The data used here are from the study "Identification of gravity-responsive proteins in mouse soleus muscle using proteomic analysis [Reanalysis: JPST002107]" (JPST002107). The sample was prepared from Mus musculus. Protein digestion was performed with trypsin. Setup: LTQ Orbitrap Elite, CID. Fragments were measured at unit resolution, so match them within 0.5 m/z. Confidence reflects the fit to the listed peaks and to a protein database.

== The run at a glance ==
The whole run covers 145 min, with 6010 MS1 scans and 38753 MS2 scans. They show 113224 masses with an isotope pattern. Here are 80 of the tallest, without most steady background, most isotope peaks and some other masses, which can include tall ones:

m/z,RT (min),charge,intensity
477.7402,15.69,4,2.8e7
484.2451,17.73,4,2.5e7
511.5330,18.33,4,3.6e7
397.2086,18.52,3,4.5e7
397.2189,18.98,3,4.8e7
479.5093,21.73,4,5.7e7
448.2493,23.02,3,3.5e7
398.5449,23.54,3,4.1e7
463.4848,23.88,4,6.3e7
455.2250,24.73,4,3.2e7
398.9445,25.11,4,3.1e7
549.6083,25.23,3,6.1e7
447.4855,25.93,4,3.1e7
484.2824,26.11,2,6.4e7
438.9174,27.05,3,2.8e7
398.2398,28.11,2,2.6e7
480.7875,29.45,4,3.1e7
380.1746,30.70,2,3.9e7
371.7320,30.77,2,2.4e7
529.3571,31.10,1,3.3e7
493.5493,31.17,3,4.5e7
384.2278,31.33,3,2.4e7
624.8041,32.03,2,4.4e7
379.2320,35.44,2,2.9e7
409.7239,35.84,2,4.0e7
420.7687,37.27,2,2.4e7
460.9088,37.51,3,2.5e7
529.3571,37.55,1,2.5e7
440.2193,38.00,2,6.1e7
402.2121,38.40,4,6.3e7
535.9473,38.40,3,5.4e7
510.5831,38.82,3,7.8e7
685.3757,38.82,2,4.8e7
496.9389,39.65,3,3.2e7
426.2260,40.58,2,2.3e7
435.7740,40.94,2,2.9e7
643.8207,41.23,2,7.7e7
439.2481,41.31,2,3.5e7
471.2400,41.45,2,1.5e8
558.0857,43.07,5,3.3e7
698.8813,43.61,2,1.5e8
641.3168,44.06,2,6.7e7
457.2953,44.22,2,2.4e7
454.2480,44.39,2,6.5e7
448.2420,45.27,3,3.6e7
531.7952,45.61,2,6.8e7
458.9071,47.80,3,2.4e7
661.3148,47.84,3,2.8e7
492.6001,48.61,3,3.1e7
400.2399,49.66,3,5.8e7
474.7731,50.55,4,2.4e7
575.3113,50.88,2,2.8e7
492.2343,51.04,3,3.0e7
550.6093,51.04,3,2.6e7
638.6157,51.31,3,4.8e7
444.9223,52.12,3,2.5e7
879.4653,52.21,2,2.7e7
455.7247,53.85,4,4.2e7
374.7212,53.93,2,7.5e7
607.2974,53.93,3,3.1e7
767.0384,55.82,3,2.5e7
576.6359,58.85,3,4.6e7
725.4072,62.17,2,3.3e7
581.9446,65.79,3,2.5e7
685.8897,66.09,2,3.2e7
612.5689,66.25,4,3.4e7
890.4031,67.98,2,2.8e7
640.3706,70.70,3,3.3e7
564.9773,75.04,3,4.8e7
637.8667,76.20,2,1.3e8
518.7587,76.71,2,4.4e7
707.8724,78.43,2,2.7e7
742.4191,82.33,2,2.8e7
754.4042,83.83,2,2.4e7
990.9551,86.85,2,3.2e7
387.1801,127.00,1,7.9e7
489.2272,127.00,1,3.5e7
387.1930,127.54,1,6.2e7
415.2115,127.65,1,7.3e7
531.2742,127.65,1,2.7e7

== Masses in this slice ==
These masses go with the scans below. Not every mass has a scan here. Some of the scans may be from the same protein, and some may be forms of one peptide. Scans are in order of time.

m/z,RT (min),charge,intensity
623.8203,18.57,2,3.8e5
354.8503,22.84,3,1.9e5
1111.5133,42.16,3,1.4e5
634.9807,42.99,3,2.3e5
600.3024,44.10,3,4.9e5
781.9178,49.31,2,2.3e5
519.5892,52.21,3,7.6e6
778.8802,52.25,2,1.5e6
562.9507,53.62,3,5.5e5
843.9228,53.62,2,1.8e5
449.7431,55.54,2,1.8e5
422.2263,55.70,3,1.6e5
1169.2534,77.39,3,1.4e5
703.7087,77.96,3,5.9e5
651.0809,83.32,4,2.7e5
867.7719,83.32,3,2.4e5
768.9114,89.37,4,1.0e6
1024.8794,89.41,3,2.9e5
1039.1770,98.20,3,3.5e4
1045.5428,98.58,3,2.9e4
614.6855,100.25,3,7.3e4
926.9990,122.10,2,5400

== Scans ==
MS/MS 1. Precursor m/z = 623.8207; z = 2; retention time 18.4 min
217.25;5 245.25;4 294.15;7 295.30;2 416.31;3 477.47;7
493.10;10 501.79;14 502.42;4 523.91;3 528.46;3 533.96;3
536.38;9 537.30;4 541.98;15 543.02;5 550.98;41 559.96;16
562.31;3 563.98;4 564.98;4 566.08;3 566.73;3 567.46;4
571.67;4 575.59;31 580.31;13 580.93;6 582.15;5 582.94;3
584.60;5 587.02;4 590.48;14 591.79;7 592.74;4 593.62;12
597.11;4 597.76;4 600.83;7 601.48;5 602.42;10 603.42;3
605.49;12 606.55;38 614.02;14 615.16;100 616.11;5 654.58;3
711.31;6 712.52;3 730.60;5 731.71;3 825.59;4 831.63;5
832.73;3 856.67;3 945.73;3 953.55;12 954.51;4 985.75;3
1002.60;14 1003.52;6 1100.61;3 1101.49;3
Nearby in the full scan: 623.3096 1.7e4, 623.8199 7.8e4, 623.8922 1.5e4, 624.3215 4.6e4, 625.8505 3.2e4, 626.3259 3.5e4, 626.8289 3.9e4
Potential peptides:
- PFGNTH(cam)NKFK	70%
Source protein: Creatine kinase M-type (Ckm, P07310), if the peptide is right
Peak labels:
  217.25 a2
  245.25 b2
  294.15 y2
  493.10 y8-H2O^2+
  501.79 y8^2+
  536.38 y4
  537.30 y4 13C
  541.98 b9-H2O^2+
  550.98 b9^2+
  575.59 y9^2+
  615.16 parent-H2O^2+
  711.31 b6
  730.60 y5
  831.63 y6
  832.73 y6 13C
  953.55 b8
  954.51 b8 13C
  1002.60 y8
  1003.52 y8 13C
  1100.61 b9

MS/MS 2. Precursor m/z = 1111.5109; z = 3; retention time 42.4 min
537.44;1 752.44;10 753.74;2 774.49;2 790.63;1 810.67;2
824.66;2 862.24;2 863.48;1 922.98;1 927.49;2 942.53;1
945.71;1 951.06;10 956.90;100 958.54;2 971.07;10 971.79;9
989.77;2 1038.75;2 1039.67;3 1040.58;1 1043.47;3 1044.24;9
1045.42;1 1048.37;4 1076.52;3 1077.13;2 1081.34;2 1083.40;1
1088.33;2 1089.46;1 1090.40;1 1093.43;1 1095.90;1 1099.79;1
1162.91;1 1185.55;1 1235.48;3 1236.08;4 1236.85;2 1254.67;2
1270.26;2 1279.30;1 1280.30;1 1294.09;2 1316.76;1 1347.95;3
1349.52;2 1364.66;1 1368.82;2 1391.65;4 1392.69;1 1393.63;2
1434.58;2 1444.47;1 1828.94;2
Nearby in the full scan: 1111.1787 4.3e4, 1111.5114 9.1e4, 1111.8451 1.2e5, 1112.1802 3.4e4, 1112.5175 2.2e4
Potential peptides:
- SDFDPGQDTYQHPPKDSSGQ(deam)RVDVSPTSQR	30%
- SDFDPGQDTYQHPPKDSSGQRVDVSPTSQR isolated at M+1	25%
- SDFDPGQDTYQHPPKDSSGQRVDVSPTSQ(deam)R	10%
- SDFDPGQDTYQHPPKDSSGQR(cit)VDVSPTSQR	5%
Source protein: Aconitate hydratase, mitochondrial (Aco2, Q99KI0), if the peptide is right
Peak labels under the best match:
  774.49 y7
  824.66 y22^3+
  862.24 b8
  951.06 y26-H2O^3+
  956.90 y26^3+
  958.54 b17^2+
  971.07 y18^2+
  1044.24 y28^3+
  1236.08 y22^2+
  1294.09 y23^2+
  1391.65 b12
  1392.69 b12 13C

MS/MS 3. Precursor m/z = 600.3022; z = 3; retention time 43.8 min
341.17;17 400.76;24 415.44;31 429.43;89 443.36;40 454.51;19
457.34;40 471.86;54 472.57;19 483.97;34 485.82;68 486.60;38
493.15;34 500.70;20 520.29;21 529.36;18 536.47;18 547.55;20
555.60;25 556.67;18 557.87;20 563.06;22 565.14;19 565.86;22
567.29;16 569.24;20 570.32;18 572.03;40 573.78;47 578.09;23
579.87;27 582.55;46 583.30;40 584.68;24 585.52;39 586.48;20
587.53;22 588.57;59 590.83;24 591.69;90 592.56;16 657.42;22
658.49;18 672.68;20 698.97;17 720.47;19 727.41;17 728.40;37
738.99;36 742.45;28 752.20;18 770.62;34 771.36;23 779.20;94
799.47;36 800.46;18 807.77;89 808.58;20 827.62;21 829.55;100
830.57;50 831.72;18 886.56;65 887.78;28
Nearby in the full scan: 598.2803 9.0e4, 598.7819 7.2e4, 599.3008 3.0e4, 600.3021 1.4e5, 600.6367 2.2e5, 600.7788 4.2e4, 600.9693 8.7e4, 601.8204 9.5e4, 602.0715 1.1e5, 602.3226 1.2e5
Potential peptides: unassigned

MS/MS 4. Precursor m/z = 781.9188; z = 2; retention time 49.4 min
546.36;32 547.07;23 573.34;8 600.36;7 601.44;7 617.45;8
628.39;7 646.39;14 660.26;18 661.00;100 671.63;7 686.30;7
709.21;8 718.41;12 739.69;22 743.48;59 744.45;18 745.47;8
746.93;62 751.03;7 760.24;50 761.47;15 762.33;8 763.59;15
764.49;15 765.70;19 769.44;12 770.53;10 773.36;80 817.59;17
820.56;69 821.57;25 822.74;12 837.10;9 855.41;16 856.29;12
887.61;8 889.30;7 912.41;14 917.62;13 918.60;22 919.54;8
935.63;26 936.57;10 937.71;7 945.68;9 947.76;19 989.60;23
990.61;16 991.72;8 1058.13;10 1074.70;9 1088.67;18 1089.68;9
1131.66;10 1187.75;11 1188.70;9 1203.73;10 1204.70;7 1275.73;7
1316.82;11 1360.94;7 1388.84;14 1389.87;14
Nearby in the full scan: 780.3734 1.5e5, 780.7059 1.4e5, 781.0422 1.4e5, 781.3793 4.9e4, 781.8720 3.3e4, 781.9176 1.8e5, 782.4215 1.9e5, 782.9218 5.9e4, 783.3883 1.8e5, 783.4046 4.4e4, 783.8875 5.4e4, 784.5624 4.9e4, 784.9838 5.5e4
Potential peptides:
- (cam)-ATIERDGYAQILR	70%
Source protein: Aconitate hydratase, mitochondrial (Aco2, Q99KI0), if the peptide is right
Peak labels:
  546.36 y9^2+
  628.39 b5
  743.48 b6
  744.45 b6 13C
  763.59 y6
  773.36 parent-H2O^2+
  820.56 y7
  821.57 y7 13C
  917.62 y8-H2O
  918.60 y8-NH3
  919.54 y8-NH3 13C
  935.63 y8
  936.57 y8 13C
  945.68 b8-H2O
  1074.70 y9-NH3
  1203.73 y10-NH3
  1204.70 y10-NH3 13C
  1275.73 b11
  1316.82 y11-NH3
  1360.94 a12
  1388.84 b12
  1389.87 b12 13C

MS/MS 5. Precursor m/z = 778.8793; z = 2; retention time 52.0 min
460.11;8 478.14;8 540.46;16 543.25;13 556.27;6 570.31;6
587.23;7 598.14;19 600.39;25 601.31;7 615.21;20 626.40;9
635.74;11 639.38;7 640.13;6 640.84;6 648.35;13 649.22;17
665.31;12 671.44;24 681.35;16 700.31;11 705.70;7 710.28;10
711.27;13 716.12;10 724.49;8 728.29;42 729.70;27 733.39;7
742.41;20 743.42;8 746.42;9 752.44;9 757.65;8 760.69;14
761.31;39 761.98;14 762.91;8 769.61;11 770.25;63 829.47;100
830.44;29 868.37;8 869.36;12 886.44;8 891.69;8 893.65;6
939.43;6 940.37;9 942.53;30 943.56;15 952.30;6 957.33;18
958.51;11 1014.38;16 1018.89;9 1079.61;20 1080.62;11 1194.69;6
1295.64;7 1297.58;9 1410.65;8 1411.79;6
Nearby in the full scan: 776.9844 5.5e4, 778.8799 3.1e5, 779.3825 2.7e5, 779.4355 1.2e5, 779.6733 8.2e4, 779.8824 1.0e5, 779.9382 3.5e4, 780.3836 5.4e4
Potential peptides:
- C(cam)TTDHISAAGPWLK	99%
Source protein: Aconitate hydratase, mitochondrial (Aco2, Q99KI0)
Peak labels:
  460.11 b4-H2O
  478.14 b4
  540.46 y10^2+
  543.25 y4
  556.27 b11^2+
  587.23 a5
  598.14 b5-NH3 or y11^2+
  600.39 y5
  601.31 y5 13C
  615.21 b5
  639.38 y12-H2O^2+
  648.35 y12^2+
  671.44 y6
  700.31 a6
  710.28 b6-H2O
  724.49 y7-H2O
  728.29 b6
  742.41 y7
  743.42 y7 13C
  770.25 parent-H2O^2+
  829.47 y8
  830.44 y8 13C
  868.37 b8-H2O
  886.44 b8
  939.43 b9-H2O
  942.53 y9
  943.56 y9 13C
  957.33 b9
  958.51 b9 13C
  1014.38 b10
  1079.61 y10
  1080.62 y10 13C
  1194.69 y11
  1295.64 y12
  1297.58 b12
  1410.65 b13
  1411.79 b13 13C

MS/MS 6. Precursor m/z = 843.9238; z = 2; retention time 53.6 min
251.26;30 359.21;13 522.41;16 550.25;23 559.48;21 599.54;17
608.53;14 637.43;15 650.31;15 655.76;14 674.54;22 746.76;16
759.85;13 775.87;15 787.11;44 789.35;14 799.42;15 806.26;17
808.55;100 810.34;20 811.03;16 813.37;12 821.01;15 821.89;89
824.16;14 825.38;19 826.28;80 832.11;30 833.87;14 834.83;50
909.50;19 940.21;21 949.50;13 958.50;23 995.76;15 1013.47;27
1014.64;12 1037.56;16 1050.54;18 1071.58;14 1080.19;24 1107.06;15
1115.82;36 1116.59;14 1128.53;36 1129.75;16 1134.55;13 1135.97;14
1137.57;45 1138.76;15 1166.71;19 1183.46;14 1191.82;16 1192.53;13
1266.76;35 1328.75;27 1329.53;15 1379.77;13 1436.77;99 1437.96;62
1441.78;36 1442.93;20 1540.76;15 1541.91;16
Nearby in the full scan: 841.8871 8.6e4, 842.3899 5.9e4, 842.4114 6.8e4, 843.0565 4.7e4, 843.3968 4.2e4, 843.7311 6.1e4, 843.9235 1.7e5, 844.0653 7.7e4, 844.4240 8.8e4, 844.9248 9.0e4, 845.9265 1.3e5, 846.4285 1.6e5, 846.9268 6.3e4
Potential peptides:
- HLGLESTC(cam)DDSIIVK	99%
Source protein: Hexokinase-2 (Hk2, O08528)
Peak labels:
  251.26 b2
  359.21 y3
  522.41 a5
  550.25 b5
  559.48 y5
  608.53 b11^2+
  637.43 b6
  674.54 y6
  834.83 parent-H2O^2+
  949.50 y8
  1013.47 b9
  1014.64 b9 13C
  1050.54 y9
  1128.53 b10
  1137.57 y10
  1138.76 y10 13C
  1266.76 y11
  1328.75 b12
  1379.77 y12
  1436.77 y13
  1437.96 y13 13C
  1441.78 b13
  1442.93 b13 13C
  1540.76 b14
  1541.91 b14 13C

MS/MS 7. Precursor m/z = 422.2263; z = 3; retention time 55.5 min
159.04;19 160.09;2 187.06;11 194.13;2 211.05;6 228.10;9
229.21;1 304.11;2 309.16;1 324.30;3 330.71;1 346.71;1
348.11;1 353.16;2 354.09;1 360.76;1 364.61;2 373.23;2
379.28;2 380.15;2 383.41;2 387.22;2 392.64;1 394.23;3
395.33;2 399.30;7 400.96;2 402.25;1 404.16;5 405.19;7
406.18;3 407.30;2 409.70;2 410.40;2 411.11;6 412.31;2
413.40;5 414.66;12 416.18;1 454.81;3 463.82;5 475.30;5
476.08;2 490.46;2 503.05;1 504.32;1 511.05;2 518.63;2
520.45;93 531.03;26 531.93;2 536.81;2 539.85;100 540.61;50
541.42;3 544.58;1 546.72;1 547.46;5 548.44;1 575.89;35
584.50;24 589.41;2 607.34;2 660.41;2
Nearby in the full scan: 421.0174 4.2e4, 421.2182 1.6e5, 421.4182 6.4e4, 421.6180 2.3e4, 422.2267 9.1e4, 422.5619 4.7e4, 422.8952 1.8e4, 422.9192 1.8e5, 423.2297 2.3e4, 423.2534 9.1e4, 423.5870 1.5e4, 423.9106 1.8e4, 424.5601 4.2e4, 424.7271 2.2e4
Potential peptides:
- SVEMLK(cam)EMIK	50%
- SVEM(cam)LKEMIK	15%
The site of the modification is ambiguous.
Source protein: Pyruvate kinase PKM (Pkm, P52480), if the peptide is right
Peak labels under the best match:
  159.04 a2
  187.06 b2
  475.30 y7^2+
  520.45 y4
  531.03 y8-H2O^2+
  539.85 y8^2+
  589.41 y9^2+

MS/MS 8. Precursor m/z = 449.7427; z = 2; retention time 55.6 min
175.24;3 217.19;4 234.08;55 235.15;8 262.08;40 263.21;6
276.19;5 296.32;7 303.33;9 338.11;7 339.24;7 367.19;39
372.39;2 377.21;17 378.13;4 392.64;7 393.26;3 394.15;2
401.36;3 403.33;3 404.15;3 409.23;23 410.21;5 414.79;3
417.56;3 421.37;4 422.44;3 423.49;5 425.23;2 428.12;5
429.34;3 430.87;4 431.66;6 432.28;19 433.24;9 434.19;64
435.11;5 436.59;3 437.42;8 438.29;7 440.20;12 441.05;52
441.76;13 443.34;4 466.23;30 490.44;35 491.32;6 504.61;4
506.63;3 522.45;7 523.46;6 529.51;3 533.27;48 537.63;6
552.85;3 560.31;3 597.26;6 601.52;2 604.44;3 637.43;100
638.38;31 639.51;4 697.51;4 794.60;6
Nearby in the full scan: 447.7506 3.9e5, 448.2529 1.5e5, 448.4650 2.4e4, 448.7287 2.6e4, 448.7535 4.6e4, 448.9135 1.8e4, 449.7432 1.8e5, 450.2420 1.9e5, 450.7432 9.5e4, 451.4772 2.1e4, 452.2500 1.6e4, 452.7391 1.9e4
Potential peptides:
- NFFLTTR	99%
Source protein: Calpain-2 catalytic subunit (Capn2, O08529)
Peak labels:
  175.24 y1
  234.08 a2
  262.08 b2
  276.19 y2
  377.21 y3
  378.13 y3 13C
  409.23 b3
  410.21 b3 13C
  441.05 parent-H2O^2+
  490.44 y4
  491.32 y4 13C
  522.45 b4
  637.43 y5
  638.38 y5 13C

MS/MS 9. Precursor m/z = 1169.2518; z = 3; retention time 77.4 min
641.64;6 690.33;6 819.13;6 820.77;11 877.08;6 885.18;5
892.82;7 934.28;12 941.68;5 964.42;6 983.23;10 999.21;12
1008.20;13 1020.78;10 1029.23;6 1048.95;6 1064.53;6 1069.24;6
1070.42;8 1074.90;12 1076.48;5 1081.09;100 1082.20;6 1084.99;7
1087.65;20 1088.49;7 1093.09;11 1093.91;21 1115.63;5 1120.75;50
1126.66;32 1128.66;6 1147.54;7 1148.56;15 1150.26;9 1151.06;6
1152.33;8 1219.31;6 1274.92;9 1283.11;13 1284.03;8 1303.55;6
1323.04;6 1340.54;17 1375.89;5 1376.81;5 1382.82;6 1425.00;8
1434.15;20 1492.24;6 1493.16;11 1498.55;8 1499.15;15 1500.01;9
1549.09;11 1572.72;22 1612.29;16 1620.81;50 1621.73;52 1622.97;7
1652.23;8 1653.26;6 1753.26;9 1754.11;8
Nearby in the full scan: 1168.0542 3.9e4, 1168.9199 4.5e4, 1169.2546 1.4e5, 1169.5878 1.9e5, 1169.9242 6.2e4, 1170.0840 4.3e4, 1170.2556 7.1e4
Potential peptides:
- AGHPFMWNEHLGYVLTC(cam)PSN(deam)LGTGLRGGVHVK	30%
- AGHPFMWN(deam)EHLGYVLTC(cam)PSNLGTGLRGGVHVK	10%
The site of the modification is ambiguous.
Source protein: Creatine kinase M-type (Ckm, P07310), if the peptide is right
Peak labels under the best match:
  820.77 b14^2+
  877.08 b15^2+
  934.28 y18^2+
  1070.42 b9
  1081.09 y29^3+
  1087.65 b30^3+
  1093.91 y21^2+
  1120.75 b31^3+
  1126.66 y30^3+
  1150.26 y22^2+
  1283.11 y24^2+
  1303.55 b11-NH3
  1340.54 y25^2+
  1499.15 y27^2+
  1572.72 y28^2+
  1612.29 y29-NH3^2+ or y29-H2O^2+
  1620.81 y29^2+

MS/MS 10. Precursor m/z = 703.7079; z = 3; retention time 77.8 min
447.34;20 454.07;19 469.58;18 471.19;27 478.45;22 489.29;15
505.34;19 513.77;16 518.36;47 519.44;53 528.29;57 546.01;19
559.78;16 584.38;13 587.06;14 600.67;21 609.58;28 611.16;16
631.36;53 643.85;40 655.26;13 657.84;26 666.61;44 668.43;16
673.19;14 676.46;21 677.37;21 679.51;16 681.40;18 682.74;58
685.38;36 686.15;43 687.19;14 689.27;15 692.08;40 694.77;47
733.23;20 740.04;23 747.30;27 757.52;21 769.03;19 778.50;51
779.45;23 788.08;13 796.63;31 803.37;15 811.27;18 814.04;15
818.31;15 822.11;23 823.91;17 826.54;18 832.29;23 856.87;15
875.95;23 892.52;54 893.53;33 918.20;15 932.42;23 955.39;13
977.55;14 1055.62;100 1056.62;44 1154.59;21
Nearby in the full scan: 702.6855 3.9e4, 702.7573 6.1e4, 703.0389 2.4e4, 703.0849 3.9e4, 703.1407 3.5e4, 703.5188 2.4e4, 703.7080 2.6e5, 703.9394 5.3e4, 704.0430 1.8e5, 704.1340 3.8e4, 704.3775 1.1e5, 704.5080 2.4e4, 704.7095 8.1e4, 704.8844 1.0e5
Potential peptides:
- RAKDINQEVYNFLATAGAK	99%
Source protein: Aconitate hydratase, mitochondrial (Aco2, Q99KI0)
Peak labels:
  447.34 y5
  478.45 b8^2+
  518.36 y6
  584.38 b5
  609.58 b10^2+
  631.36 y7
  666.61 b11^2+
  681.40 b6-NH3
  740.04 b12^2+
  778.50 y8
  779.45 y8 13C
  796.63 b13^2+
  826.54 b7
  892.52 y9
  893.53 y9 13C
  918.20 b16^2+
  1055.62 y10
  1056.62 y10 13C
  1154.59 y11

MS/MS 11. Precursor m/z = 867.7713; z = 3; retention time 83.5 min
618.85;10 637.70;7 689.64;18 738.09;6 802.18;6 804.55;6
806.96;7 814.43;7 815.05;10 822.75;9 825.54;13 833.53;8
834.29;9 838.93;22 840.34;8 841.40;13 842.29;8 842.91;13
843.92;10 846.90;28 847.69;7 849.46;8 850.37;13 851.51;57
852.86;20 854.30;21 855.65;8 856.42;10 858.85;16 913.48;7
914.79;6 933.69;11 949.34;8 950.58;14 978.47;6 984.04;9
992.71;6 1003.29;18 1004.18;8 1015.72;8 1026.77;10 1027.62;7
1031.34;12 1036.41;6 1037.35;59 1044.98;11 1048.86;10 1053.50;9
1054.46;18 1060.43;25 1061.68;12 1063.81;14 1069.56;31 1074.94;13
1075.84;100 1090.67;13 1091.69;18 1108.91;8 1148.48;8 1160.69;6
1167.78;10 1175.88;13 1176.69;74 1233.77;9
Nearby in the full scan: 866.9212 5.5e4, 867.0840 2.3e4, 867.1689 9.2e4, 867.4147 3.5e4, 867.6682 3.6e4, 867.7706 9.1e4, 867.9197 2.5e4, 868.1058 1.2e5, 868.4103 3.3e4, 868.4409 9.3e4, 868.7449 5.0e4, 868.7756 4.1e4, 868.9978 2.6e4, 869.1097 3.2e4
Potential peptides:
- HLGLESTC(cam)DDSIIVKEVC(cam)TVVAR	90%
Source protein: Hexokinase-2 (Hk2, O08528)
Peak labels:
  637.70 y11^2+
  804.55 y7
  1026.77 y18^2+
  1061.68 y9
  1160.69 y10

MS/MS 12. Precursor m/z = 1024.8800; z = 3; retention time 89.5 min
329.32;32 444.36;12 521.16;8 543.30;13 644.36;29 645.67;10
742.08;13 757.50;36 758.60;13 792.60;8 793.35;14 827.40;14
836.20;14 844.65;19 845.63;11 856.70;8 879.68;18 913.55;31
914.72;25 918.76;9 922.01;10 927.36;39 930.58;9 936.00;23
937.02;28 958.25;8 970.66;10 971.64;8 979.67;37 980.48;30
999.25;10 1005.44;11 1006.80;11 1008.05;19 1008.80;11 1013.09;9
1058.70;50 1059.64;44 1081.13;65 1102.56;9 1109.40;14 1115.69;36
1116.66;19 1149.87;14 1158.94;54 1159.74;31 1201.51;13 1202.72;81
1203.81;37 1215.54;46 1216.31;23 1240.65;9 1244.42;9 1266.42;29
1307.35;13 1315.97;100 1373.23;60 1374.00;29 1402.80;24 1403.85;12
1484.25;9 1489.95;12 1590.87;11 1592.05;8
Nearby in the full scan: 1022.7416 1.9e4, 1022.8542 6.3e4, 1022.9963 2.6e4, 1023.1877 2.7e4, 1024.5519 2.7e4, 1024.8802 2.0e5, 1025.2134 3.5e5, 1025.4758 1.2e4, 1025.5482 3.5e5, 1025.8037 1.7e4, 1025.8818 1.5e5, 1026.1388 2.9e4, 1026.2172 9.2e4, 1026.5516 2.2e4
Potential peptides:
- KYRIPADVDPLTITSSLSSDGVLTVN(deam)GPR	90%
Source protein: Alpha-crystallin B chain (Cryab, P23927)
Peak labels:
  329.32 y3
  444.36 y4
  543.30 y5
  644.36 y6
  742.08 b13^2+
  757.50 y7
  758.60 y7 13C
  792.60 b14^2+
  836.20 b15^2+
  844.65 b7
  845.63 b7 13C
  856.70 y8
  879.68 b16^2+
  913.55 y9
  927.36 b17-H2O^2+
  936.00 b17^2+
  970.66 b18-H2O^2+
  979.67 b18^2+
  999.25 y20-H2O^2+
  1008.05 y20^2+
  1058.70 b9
  1109.40 b21^2+
  1115.69 y11
  1116.66 y11 13C
  1149.87 b22-H2O^2+
  1158.94 b22^2+
  1202.72 y12
  1203.81 y12 13C
  1215.54 b23^2+
  1402.80 y14
  1403.85 y14 13C
  1489.95 y15
  1590.87 y16
  1592.05 y16 13C

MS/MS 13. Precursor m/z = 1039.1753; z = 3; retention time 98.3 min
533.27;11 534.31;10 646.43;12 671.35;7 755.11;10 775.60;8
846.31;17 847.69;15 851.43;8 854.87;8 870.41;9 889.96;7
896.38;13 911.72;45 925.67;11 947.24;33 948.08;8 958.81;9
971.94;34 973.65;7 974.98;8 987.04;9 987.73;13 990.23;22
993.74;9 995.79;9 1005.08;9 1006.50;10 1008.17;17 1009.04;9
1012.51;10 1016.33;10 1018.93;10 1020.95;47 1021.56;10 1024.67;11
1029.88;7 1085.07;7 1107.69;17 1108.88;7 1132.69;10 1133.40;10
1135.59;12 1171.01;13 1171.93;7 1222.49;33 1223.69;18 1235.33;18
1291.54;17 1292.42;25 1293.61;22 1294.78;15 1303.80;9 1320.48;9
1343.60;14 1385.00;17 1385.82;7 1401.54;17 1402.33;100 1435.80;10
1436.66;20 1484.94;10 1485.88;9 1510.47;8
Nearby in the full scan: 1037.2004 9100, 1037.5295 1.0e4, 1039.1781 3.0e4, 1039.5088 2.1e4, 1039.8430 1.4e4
Potential peptides:
- LAQPVWRPPEFEEELADC(cam)TAELGETVK isolated at M+1	80%
Source protein: Obscurin (Obscn, A2AAJ9), if the peptide is right
Peak labels:
  533.27 y5
  646.43 y6
  775.60 y7
  846.31 y8
  851.43 b7
  854.87 b14^2+
  911.72 b15^2+
  947.24 y9 or b16^2+
  1107.69 y10
  1108.88 y10 13C
  1132.69 y20^2+
  1171.01 b20^2+
  1222.49 y11
  1235.33 b21^2+
  1291.54 b22^2+
  1303.80 y22^2+
  1320.48 b23^2+
  1385.00 b24^2+
  1401.54 y24^2+
  1484.94 b26^2+

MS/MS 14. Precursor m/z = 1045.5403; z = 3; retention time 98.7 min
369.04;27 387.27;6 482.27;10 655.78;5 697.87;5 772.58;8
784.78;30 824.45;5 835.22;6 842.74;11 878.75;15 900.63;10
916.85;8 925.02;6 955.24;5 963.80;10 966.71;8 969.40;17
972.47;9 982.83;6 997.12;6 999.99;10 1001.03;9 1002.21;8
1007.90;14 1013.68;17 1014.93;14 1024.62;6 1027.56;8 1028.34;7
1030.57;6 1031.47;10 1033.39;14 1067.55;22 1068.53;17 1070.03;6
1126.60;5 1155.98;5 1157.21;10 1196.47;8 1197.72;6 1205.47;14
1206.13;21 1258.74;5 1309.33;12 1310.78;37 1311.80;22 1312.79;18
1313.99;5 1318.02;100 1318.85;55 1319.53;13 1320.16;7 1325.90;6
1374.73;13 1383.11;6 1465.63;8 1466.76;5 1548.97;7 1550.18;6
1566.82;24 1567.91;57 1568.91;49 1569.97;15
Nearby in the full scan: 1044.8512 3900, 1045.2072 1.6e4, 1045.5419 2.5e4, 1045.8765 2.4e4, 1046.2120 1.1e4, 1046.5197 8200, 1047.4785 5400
Potential peptides:
- (carb)-ADASIPKPGEEKEATPC(cam)PSILQLEELLR	30%
Source protein: Dual specificity protein phosphatase 13A (Dusp13a, Q6B8I0), if the peptide is right
Peak labels:
  772.58 y6
  784.78 b15^2+ or y13^2+
  835.22 y14^2+
  900.63 y7
  916.85 y24^3+
  969.40 y26^3+
  1007.90 y27^3+
  1013.68 y8
  1126.60 y9
  1205.47 y21^2+
  1310.78 y11
  1311.80 y11 13C
  1318.02 y23^2+
  1374.73 y24^2+
  1567.91 y13
  1568.91 y13 13C

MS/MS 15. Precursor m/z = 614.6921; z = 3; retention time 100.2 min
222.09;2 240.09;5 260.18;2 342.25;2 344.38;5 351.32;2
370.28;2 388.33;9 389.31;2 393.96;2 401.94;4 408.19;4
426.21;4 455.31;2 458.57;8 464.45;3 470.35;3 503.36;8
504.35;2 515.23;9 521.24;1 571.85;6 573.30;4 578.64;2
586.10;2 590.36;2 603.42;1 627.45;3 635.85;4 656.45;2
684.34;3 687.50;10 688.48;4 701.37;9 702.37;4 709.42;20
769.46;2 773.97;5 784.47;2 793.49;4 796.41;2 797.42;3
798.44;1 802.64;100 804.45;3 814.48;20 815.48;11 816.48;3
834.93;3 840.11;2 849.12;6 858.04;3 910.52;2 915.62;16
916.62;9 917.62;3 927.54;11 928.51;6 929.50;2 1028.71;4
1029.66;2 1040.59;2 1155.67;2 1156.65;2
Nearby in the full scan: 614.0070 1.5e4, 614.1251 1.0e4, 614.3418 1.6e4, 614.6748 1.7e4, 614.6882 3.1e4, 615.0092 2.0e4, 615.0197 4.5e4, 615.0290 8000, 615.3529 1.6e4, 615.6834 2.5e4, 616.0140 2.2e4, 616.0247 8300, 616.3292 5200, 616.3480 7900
Potential peptides:
- (cam)-ISRGTIEILSDVQLIK	30%
Source protein: Large ribosomal subunit protein uL10 (Rplp0, P14869), if the peptide is right
Peak labels:
  240.09 b2-H2O
  401.94 y7^2+
  458.57 y8^2+
  464.45 b8^2+
  515.23 y9^2+
  635.85 y11^2+
  796.41 b7-H2O
  797.42 b7-NH3
  798.44 b7-NH3 13C
  802.64 y7
  814.48 b7
  815.48 b7 13C
  915.62 y8
  916.62 y8 13C
  927.54 b8
  928.51 b8 13C
  1028.71 y9
  1029.66 y9 13C

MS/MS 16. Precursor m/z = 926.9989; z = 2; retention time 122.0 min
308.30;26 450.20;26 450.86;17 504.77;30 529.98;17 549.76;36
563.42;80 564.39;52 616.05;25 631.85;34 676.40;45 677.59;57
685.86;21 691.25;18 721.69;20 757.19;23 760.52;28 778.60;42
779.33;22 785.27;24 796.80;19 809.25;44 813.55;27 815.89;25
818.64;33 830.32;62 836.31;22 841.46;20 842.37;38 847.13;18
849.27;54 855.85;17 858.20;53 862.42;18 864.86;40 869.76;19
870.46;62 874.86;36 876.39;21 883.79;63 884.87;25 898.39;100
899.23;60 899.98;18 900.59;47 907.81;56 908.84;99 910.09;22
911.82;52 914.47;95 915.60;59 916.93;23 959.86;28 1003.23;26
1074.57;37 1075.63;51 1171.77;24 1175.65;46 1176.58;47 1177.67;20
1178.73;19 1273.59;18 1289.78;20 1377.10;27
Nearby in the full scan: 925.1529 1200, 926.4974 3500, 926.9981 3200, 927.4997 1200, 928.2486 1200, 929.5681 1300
Potential peptides: no confident match

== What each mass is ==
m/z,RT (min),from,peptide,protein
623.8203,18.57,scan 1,PFGNTH(cam)NKFK (uncertain),"Ckm, if the peptide is right"
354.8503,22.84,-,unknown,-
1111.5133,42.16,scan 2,SDFDPGQDTYQHPPKDSSGQ(deam)RVDVSPTSQR (only a guess),"Aco2, if the peptide is right"
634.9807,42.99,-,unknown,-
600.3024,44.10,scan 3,unknown,-
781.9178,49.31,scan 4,(cam)-ATIERDGYAQILR (uncertain),"Aco2, if the peptide is right"
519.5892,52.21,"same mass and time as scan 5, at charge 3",C(cam)TTDHISAAGPWLK,Aco2
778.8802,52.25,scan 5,C(cam)TTDHISAAGPWLK,Aco2
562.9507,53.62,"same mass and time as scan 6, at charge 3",HLGLESTC(cam)DDSIIVK,Hk2
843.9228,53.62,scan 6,HLGLESTC(cam)DDSIIVK,Hk2
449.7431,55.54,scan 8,NFFLTTR,Capn2
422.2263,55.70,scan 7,SVEMLK(cam)EMIK (uncertain),"Pkm, if the peptide is right"
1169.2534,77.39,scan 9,AGHPFMWNEHLGYVLTC(cam)PSN(deam)LGTGLRGGVHVK (only a guess),"Ckm, if the peptide is right"
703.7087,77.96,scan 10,RAKDINQEVYNFLATAGAK,Aco2
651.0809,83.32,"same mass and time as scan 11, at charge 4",HLGLESTC(cam)DDSIIVKEVC(cam)TVVAR,Hk2
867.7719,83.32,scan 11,HLGLESTC(cam)DDSIIVKEVC(cam)TVVAR,Hk2
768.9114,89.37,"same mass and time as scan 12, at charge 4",KYRIPADVDPLTITSSLSSDGVLTVN(deam)GPR,Cryab
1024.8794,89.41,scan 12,KYRIPADVDPLTITSSLSSDGVLTVN(deam)GPR,Cryab
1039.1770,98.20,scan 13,LAQPVWRPPEFEEELADC(cam)TAELGETVK isolated at M+1 (uncertain),"Obscn, if the peptide is right"
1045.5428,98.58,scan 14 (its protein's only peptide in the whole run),(carb)-ADASIPKPGEEKEATPC(cam)PSILQLEELLR (only a guess),"Dusp13a, if the peptide is right (rests on one peptide)"
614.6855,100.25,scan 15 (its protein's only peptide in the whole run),(cam)-ISRGTIEILSDVQLIK (only a guess),"Rplp0, if the peptide is right (rests on one peptide)"
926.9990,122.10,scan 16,unknown,-

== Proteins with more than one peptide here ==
- Scans 5 and 10: 2 peptides of Aconitate hydratase, mitochondrial (Aco2, Q99KI0). These scans cover residues 142-160 and 592-605 of its 780 residues. Scans 2 and 4 may belong here too.
- Scans 6 and 11: 2 peptides of Hexokinase-2 (Hk2, O08528). These scans cover residues 806-828 of its 917 residues.